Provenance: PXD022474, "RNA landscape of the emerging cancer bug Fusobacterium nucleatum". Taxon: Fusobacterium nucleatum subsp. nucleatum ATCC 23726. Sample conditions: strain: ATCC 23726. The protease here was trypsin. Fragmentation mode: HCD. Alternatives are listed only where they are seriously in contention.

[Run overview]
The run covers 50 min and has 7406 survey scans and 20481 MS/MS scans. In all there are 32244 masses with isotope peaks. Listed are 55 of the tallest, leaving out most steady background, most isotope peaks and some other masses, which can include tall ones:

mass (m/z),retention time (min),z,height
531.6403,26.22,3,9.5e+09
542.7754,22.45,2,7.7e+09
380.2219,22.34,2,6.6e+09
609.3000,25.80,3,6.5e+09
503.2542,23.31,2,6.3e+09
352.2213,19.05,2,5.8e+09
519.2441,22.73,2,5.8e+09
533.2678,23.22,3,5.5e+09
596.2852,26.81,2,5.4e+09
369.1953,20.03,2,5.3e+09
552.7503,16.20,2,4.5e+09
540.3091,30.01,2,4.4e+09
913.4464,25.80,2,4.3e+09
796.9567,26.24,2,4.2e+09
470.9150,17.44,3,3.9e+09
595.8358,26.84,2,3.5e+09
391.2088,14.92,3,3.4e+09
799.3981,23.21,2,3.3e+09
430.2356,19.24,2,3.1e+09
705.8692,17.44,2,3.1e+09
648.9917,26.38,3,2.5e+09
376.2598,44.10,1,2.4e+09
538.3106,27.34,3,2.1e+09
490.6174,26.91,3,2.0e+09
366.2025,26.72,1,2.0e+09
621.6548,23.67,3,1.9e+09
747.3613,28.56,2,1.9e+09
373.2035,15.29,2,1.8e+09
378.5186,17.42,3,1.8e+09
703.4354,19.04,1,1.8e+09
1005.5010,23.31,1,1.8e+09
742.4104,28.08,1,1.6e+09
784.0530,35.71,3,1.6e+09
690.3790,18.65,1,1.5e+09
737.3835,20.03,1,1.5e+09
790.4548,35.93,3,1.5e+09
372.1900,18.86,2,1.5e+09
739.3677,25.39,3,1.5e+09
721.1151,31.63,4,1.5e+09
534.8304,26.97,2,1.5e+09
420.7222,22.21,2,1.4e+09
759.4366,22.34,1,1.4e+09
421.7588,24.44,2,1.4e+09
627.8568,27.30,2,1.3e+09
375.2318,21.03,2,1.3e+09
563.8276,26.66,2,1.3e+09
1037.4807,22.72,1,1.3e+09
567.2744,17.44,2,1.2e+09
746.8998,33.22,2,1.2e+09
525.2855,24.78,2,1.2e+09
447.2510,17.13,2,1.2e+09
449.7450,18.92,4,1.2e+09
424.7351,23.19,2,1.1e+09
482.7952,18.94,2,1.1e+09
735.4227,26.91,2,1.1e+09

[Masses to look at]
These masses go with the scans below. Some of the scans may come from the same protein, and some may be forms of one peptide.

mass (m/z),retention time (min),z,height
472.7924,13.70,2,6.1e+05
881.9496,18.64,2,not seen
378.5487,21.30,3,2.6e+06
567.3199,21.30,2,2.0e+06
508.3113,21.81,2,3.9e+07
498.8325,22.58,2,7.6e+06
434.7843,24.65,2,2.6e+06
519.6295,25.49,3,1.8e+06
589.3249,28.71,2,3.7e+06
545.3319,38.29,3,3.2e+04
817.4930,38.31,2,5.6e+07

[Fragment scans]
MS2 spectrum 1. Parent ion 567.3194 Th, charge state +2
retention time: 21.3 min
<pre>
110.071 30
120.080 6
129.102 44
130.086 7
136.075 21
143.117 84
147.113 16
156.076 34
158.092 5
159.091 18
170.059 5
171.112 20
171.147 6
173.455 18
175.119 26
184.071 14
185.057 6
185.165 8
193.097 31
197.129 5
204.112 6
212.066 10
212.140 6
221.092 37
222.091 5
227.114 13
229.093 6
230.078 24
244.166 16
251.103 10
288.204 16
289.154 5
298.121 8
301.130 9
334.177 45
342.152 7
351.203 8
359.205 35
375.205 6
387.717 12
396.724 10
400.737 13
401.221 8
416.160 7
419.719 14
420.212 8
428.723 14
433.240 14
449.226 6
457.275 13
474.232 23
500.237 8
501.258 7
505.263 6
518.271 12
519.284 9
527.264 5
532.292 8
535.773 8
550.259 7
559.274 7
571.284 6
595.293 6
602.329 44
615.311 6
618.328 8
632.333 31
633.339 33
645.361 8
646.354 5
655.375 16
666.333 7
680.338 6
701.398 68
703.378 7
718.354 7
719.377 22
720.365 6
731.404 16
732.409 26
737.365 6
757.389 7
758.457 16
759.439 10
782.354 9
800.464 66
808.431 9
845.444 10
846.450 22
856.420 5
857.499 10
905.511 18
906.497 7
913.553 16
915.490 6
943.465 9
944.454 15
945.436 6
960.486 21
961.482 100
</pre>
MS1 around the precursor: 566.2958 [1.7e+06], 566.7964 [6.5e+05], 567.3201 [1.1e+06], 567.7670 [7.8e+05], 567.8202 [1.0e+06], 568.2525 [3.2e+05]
Top hit: GYIVVKDSPR
Conf.: almost certain, 99%
From: UDP-3-O-acylglucosamine N-acyltransferase (lpxD, Q8R6D9)
Labelled peaks: 136.075 (immonium Y), 158.092 (y1-NH3), 175.119 (y1), 193.097 (a2), 221.092 (b2), 334.177 (b3), 351.203 (y6 2+), 359.205 (y3), 400.737 (y7 2+), 433.240 (b4), 457.275 (y8 2+), 474.232 (y4), 602.329 (y5), 701.398 (y6), 800.464 (y7), 845.444 (b8-NH3), 913.553 (y8)

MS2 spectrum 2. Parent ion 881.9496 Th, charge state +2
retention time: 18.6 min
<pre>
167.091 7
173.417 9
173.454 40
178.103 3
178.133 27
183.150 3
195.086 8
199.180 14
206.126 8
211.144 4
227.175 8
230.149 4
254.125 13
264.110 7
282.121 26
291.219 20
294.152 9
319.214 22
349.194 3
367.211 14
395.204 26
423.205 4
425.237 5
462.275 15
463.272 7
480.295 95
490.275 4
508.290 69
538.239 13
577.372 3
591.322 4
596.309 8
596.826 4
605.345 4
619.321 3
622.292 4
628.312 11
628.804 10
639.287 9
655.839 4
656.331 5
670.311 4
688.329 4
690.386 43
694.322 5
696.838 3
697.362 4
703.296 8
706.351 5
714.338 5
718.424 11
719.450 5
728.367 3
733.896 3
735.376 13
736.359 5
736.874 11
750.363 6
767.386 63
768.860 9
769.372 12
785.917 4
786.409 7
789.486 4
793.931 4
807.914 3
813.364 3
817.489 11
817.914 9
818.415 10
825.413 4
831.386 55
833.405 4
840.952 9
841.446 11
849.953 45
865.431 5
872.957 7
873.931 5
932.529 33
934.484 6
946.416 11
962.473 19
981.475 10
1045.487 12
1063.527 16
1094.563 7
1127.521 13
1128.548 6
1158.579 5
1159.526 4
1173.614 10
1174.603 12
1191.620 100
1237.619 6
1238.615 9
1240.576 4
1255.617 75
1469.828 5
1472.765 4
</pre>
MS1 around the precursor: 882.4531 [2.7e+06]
Top hit: ILSGHPLVDHREDM[Oxidation]K
Conf.: almost certain, 99%
From: UDP-3-O-acylglucosamine N-acyltransferase (lpxD, Q8R6D9)
Labelled peaks: 199.180 (a2), 227.175 (b2), 230.149 (y2-CH4SO), 264.110 (SGH-H2O internal), 282.121 (SGH internal), 294.152 (y2), 395.204 (LSGH internal), 480.295 (a5), 490.275 (b5-H2O), 508.290 (b5), 538.239 (DHRE internal), 596.309 (y10-CH4SO 2+), 605.345 (b6), 628.312 (y10 2+), 688.329 (y11-NH3 2+), 694.322 (y5), 696.838 (y11 2+), 718.424 (b7), 735.376 (b13 2+), 736.874 (y13-CH4SO 2+), 767.386 (y6-CH4SO), 768.860 (y13 2+), 813.364 (y6-H2O), 817.489 (b8), 825.413 (y14 2+), 831.386 (y6), 849.953 (parent-CH4SO 2+), 872.957 (parent-H2O 2+), 932.529 (b9), 946.416 (y7), 981.475 (y8-CH4SO), 1045.487 (y8), 1094.563 (y9-CH4SO), 1158.579 (y9), 1191.620 (y10-CH4SO), 1237.619 (y10-H2O), 1238.615 (y10-NH3), 1255.617 (y10)

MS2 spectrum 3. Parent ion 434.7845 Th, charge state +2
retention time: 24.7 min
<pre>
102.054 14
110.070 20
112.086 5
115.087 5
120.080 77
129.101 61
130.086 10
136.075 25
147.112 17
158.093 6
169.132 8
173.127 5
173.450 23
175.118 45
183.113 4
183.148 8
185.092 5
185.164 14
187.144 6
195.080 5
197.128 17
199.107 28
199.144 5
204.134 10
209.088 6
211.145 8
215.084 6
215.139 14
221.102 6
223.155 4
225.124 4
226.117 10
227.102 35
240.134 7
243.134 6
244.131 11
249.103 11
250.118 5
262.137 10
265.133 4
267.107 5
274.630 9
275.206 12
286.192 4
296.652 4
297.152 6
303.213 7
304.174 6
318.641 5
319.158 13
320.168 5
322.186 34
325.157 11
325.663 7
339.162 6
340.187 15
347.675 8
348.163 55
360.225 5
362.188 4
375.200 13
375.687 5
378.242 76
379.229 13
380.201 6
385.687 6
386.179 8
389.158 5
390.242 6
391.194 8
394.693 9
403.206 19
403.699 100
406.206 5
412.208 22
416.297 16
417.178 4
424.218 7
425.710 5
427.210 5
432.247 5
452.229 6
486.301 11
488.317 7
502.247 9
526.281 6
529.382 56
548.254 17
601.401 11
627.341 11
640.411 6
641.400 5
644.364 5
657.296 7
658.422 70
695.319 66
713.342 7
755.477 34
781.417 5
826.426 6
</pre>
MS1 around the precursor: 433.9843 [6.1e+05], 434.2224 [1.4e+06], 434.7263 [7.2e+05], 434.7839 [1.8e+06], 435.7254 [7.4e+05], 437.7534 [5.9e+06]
Top hit: LPELLKR
Conf.: highly likely, 95%
From: UDP-3-O-acylglucosamine N-acyltransferase (lpxD, Q8R6D9)
Labelled peaks: 102.054 (immonium E), 112.086 (immonium R-NH3), 158.093 (y1-NH3), 175.118 (y1), 183.148 (a2), 211.145 (b2), 303.213 (y2), 340.187 (b3), 378.242 (y6 2+), 416.297 (y3), 529.382 (y4), 640.411 (y5-H2O), 641.400 (y5-NH3), 658.422 (y5), 755.477 (y6)

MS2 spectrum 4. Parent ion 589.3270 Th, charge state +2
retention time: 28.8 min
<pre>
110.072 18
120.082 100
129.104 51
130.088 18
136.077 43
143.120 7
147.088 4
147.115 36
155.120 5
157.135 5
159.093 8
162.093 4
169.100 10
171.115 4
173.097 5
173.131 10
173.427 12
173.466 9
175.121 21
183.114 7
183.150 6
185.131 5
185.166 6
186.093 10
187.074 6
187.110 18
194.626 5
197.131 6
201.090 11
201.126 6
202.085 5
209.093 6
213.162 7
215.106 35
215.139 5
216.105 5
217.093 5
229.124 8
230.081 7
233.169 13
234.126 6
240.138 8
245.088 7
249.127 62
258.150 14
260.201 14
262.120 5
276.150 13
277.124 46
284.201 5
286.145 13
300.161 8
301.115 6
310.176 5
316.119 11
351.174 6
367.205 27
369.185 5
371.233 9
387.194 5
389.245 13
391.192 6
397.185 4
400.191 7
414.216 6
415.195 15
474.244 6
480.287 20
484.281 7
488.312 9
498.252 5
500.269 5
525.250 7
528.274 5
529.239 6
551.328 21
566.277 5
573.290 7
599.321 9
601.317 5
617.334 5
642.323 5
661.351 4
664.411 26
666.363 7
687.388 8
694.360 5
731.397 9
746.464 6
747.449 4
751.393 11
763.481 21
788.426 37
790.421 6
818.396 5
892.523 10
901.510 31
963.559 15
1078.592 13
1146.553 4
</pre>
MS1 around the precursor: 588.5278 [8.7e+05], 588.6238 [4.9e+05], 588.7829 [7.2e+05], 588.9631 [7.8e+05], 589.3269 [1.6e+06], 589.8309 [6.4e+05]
Top hit: VDAEVIAIGYK
Conf.: almost certain, 99%
From: Histidine--tRNA ligase (hisS, Q8RGJ5)
Labelled peaks: 129.104 (y1-H2O), 130.088 (y1-NH3), 136.077 (immonium Y), 147.115 (y1), 187.110 (a2), 215.106 (b2), 258.150 (a3), 284.201 (VIA internal), 286.145 (b3), 300.161 (AEV internal), 310.176 (y2), 316.119 (DAE internal), 367.205 (y3), 387.194 (a4), 415.195 (b4), 480.287 (y4), 551.328 (y5), 664.411 (y6), 746.464 (y7-NH3), 763.481 (y7), 892.523 (y8), 963.559 (y9), 1078.592 (y10)

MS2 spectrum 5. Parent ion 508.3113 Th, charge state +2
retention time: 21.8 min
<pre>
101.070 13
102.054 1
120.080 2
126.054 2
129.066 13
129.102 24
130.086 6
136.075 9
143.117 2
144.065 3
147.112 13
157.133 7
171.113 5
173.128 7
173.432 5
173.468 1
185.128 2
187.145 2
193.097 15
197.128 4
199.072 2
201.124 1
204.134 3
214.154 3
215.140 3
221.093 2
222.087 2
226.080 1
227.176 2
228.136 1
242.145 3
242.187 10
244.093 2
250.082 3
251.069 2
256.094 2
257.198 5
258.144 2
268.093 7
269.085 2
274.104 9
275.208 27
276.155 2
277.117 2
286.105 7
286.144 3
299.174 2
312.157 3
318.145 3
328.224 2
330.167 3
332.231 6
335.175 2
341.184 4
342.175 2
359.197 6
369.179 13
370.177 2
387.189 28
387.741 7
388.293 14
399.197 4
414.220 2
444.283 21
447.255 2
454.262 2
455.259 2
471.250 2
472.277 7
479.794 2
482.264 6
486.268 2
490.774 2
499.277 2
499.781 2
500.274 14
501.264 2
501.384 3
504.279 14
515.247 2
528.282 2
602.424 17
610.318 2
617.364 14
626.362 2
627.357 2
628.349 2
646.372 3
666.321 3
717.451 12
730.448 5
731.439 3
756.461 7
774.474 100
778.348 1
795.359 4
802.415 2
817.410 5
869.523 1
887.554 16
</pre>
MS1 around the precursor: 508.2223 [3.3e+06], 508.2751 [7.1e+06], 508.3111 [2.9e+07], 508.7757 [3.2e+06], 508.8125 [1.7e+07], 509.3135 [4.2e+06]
Top hit: GAIGDTIIKK
Conf.: almost certain, 99%
From: UDP-3-O-acylglucosamine N-acyltransferase (lpxD, Q8R6D9)
Labelled peaks: 101.070 (a2), 129.066 (b2), 129.102 (y1-H2O), 130.086 (y1-NH3), 143.117 (IG-CO internal), 147.112 (y1), 157.133 (AI-CO internal), 171.113 (IG internal), 185.128 (AI internal), 187.145 (TI-CO internal), 197.128 (TI-H2O internal), 214.154 (a3), 215.140 (TI internal), 227.176 (II internal), 242.187 (IK internal), 256.094 (GDT-H2O internal), 257.198 (y2-H2O), 274.104 (GDT internal), 275.208 (y2), 299.174 (b4), 312.157 (DTI-H2O internal), 328.224 (TII internal), 330.167 (DTI internal), 387.189 (IGDT internal), 387.741 (y7 2+), 388.293 (y3), 444.283 (y8 2+), 479.794 (y9 2+), 501.384 (y4), 515.247 (b6), 602.424 (y5), 610.318 (b7-H2O), 717.451 (y6), 756.461 (y7-H2O), 774.474 (y7), 869.523 (b9), 887.554 (y8)

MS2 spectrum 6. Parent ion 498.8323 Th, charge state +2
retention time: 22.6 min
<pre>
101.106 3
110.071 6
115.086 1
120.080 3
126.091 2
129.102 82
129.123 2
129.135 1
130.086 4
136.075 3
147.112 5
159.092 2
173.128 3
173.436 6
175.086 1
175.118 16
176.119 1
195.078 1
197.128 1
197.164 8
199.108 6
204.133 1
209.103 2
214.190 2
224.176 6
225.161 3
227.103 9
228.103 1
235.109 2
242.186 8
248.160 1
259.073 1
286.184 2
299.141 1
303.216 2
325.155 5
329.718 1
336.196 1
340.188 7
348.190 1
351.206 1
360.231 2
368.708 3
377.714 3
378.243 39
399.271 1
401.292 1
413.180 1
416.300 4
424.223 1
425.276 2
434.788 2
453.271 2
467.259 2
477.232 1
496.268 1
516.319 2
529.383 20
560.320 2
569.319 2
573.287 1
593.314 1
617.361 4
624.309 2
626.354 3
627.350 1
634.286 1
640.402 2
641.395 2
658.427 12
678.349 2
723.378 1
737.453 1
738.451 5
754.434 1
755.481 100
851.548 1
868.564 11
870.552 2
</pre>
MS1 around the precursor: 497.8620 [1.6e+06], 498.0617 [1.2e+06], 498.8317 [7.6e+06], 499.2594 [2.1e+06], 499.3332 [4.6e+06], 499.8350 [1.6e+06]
Relative to scan 3, the neutral mass is about 128.10 Da heavier. Recurring here: scan 3's y1, y2, y3, y4, y5, y6 and y6 2+.
Top hit: KLPELLKR
Conf.: almost certain, 99%
From: UDP-3-O-acylglucosamine N-acyltransferase (lpxD, Q8R6D9)
Labelled peaks: 101.106 (a1), 175.118 (y1), 199.108 (PE-CO internal), 214.190 (a2), 224.176 (b2-H2O), 225.161 (b2-NH3), 227.103 (PE internal), 242.186 (b2), 286.184 (y2-NH3), 303.216 (y2), 329.718 (y5 2+), 340.188 (LPE internal), 378.243 (y6 2+), 399.271 (y3-NH3), 416.300 (y3), 434.788 (y7 2+), 453.271 (LPEL internal), 529.383 (y4), 641.395 (y5-NH3), 658.427 (y5), 738.451 (y6-NH3), 755.481 (y6), 851.548 (y7-NH3), 868.564 (y7)

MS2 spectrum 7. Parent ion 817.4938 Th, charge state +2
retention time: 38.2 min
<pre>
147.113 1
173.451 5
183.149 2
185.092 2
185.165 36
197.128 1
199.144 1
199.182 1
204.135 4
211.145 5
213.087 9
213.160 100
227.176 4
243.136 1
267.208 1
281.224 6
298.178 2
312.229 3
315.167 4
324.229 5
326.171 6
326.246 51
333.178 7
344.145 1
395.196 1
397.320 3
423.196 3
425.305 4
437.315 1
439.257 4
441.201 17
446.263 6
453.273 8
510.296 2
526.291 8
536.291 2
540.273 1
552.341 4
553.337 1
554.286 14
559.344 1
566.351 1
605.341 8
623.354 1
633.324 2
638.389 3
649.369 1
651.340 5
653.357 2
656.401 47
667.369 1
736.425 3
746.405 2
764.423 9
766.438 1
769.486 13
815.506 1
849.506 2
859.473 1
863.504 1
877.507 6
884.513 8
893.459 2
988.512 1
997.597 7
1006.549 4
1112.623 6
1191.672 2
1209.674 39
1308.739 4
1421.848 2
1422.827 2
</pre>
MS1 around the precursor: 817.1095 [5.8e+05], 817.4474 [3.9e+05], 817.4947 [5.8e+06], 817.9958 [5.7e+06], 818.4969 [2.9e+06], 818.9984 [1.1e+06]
Top hit: VIIVPDIDLPLIEGK
Conf.: almost certain, 99%
From: UDP-3-O-acylglucosamine N-acyltransferase (lpxD, Q8R6D9)
Labelled peaks: 147.113 (y1), 183.149 (LP-CO internal), 185.092 (PD-CO internal), 185.165 (a2), 197.128 (VP internal), 199.182 (II-CO internal), 204.135 (y2), 211.145 (LP internal), 213.087 (PD internal), 213.160 (b2), 227.176 (II internal), 243.136 (IE internal), 315.167 (y3-H2O), 324.229 (LPL internal), 326.171 (PDI internal), 326.246 (b3), 333.178 (y3), 344.145 (DID internal), 437.315 (LPLI internal), 439.257 (IDLP internal), 441.201 (PDID internal), 446.263 (y4), 453.273 (PLIE internal), 510.296 (PLIEG internal), 554.286 (PDIDL internal), 559.344 (y5), 605.341 (y11 2+), 638.389 (y6-H2O), 651.340 (PDIDLP internal), 656.401 (y6), 769.486 (y7), 884.513 (y8), 997.597 (y9), 1112.623 (y10), 1191.672 (y11-H2O), 1209.674 (y11), 1308.739 (y12)

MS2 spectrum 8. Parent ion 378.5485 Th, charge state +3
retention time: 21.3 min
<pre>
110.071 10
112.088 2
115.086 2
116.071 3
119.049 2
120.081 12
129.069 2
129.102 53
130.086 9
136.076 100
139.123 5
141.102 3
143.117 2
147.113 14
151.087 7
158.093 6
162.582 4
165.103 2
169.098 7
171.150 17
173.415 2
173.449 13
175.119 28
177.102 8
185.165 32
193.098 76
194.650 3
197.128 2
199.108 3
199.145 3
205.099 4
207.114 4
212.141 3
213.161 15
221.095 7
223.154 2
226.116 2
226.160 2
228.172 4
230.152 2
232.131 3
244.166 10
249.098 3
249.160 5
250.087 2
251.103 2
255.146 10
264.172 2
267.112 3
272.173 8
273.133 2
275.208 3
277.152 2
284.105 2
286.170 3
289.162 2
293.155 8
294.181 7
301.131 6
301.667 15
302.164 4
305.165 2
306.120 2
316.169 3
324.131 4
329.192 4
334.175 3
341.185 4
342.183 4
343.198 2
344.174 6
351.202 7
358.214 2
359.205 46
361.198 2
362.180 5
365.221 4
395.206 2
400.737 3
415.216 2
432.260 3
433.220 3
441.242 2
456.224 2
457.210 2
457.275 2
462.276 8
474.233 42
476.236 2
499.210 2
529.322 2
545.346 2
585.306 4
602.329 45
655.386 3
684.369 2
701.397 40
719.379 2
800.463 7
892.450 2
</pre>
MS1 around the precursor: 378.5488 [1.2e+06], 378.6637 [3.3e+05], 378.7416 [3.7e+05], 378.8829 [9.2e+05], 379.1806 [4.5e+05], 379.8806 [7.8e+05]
Same neutral mass as scan 1, in a different charge state and at about the same time. Shared peaks include that scan's y3, y4, y5, y6, y6 2+, y7, y7 2+ and y8 2+.
Top hit: GYIVVKDSPR
Conf.: almost certain, 99%
From: UDP-3-O-acylglucosamine N-acyltransferase (lpxD, Q8R6D9)
Labelled peaks: 112.088 (immonium R-NH3), 136.076 (immonium Y), 158.093 (y1-NH3), 171.150 (VV-CO internal), 175.119 (y1), 185.165 (IV-CO internal), 193.098 (a2), 199.145 (VV internal), 213.161 (IV internal), 221.095 (b2), 228.172 (VK internal), 255.146 (y2-NH3), 272.173 (y2), 293.155 (y5-NH3 2+), 301.667 (y5 2+), 316.169 (b3-H2O), 334.175 (b3), 342.183 (y3-NH3), 343.198 (VKD internal), 351.202 (y6 2+), 359.205 (y3), 400.737 (y7 2+), 456.224 (y4-H2O), 457.210 (y4-NH3), 457.275 (y8 2+), 474.233 (y4), 585.306 (y5-NH3), 602.329 (y5), 684.369 (y6-NH3), 701.397 (y6), 800.463 (y7)

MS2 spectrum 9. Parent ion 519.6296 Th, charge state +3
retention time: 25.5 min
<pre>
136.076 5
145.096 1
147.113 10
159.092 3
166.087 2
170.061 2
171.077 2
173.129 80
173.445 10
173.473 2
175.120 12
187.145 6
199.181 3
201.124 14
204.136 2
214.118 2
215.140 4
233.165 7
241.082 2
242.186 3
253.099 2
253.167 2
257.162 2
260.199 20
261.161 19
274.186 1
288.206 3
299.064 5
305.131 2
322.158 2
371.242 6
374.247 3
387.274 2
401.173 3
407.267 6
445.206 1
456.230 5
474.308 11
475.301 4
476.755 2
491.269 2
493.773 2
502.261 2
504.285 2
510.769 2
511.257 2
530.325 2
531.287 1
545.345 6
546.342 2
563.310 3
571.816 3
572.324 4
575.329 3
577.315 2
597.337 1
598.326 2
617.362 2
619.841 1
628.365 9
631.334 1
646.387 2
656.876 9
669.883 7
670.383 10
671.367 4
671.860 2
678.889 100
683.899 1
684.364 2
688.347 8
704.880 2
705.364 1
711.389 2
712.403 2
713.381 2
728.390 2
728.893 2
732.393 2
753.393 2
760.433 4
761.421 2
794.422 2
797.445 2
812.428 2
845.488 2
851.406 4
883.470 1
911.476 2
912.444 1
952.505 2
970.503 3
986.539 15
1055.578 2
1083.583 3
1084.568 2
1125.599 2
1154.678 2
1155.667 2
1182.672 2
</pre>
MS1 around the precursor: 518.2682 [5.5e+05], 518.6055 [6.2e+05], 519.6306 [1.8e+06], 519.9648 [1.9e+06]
Top hit: SITLRPENTASLVR
Conf.: almost certain, 99%
From: Histidine--tRNA ligase (hisS, Q8RGJ5)
Labelled peaks: 173.129 (a2), 175.120 (y1), 187.145 (IT-CO internal), 201.124 (b2), 215.140 (IT internal), 257.162 (y2-NH3), 274.186 (y2), 371.242 (TLR internal), 387.274 (y3), 474.308 (y4), 493.773 (y9 2+), 545.345 (y5), 563.310 (y10-NH3 2+), 571.816 (y10 2+), 619.841 (y11-NH3 2+), 628.365 (y11 2+), 646.387 (y6), 669.883 (y12-H2O 2+), 670.383 (y12-NH3 2+), 678.889 (y12 2+), 760.433 (y7), 797.445 (b7), 986.539 (y9), 1083.583 (b10), 1125.599 (y10-NH3)

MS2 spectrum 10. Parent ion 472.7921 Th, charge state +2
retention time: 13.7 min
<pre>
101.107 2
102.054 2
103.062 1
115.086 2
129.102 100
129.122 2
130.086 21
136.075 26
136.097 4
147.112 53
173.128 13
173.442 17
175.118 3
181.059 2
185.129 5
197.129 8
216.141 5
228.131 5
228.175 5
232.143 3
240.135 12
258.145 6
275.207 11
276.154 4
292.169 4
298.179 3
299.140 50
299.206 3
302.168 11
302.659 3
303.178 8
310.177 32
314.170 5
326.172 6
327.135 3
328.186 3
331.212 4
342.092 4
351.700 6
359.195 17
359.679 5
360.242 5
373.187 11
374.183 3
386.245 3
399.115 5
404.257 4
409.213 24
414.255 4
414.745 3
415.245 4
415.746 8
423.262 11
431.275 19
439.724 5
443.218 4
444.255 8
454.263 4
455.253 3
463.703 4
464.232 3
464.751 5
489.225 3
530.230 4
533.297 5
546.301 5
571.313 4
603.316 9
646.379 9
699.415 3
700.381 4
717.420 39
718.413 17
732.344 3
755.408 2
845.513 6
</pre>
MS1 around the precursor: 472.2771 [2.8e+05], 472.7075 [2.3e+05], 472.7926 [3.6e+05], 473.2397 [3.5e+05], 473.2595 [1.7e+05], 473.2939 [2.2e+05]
Top hit: VKALEEKK
Conf.: almost certain, 98%
From: UDP-3-O-acylglucosamine N-acyltransferase (lpxD, Q8R6D9)
Labelled peaks: 101.107 (immonium K), 102.054 (immonium E), 129.102 (y1-H2O), 130.086 (y1-NH3), 147.112 (y1), 228.175 (b2), 258.145 (y4-H2O 2+), 275.207 (y2), 299.206 (b3), 386.245 (y3-H2O), 404.257 (y3), 414.255 (y7-H2O 2+), 414.745 (y7-NH3 2+), 423.262 (y7 2+), 443.218 (ALEE internal), 533.297 (y4), 646.379 (y5), 699.415 (y6-H2O), 700.381 (y6-NH3), 717.420 (y6), 845.513 (y7)

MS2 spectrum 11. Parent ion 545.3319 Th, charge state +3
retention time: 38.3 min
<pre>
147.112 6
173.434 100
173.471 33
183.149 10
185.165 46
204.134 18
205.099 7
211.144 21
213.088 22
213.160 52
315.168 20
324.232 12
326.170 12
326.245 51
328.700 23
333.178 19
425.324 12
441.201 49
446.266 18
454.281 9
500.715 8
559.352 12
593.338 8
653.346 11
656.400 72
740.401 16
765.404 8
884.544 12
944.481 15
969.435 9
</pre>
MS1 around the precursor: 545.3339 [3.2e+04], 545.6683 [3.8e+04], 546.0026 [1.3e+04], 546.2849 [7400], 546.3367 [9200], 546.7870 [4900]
Same neutral mass as scan 7, at another charge and at about the same time. Recurring here: scan 7's b2, b3, y1, y2, y3, y4, y5 and y6.
Top hit: VIIVPDIDLPLIEGK
Conf.: almost certain, 99%
From: UDP-3-O-acylglucosamine N-acyltransferase (lpxD, Q8R6D9)
Labelled peaks: 147.112 (y1), 183.149 (LP-CO internal), 185.165 (a2), 204.134 (y2), 211.144 (LP internal), 213.088 (PD internal), 213.160 (b2), 315.168 (y3-H2O), 324.232 (LPL internal), 326.170 (PDI internal), 326.245 (b3), 328.700 (y6 2+), 333.178 (y3), 441.201 (PDID internal), 446.266 (y4), 559.352 (y5), 656.400 (y6)

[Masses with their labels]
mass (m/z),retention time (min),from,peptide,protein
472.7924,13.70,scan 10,VKALEEKK,lpxD
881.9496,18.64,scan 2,ILSGHPLVDHREDM[Oxidation]K,lpxD
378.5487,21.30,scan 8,GYIVVKDSPR,lpxD
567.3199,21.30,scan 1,GYIVVKDSPR,lpxD
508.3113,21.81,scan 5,GAIGDTIIKK,lpxD
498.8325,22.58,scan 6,KLPELLKR,lpxD
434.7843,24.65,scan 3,LPELLKR,lpxD
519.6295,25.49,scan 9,SITLRPENTASLVR,hisS
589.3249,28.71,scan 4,VDAEVIAIGYK,hisS
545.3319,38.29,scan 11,VIIVPDIDLPLIEGK,lpxD
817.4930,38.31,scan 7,VIIVPDIDLPLIEGK,lpxD

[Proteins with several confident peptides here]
- Scans 1, 2, 3, 5, 6, 7, 8, 10 and 11: 7 peptides of UDP-3-O-acylglucosamine N-acyltransferase (lpxD, Q8R6D9). These scans cover residues 57-81, 214-223, 296-310 and 317-332 of its 332 residues.
- Scans 4 and 9: 2 peptides of Histidine--tRNA ligase (hisS, Q8RGJ5). These scans cover residues 76-89 and 140-150 of its 413 residues.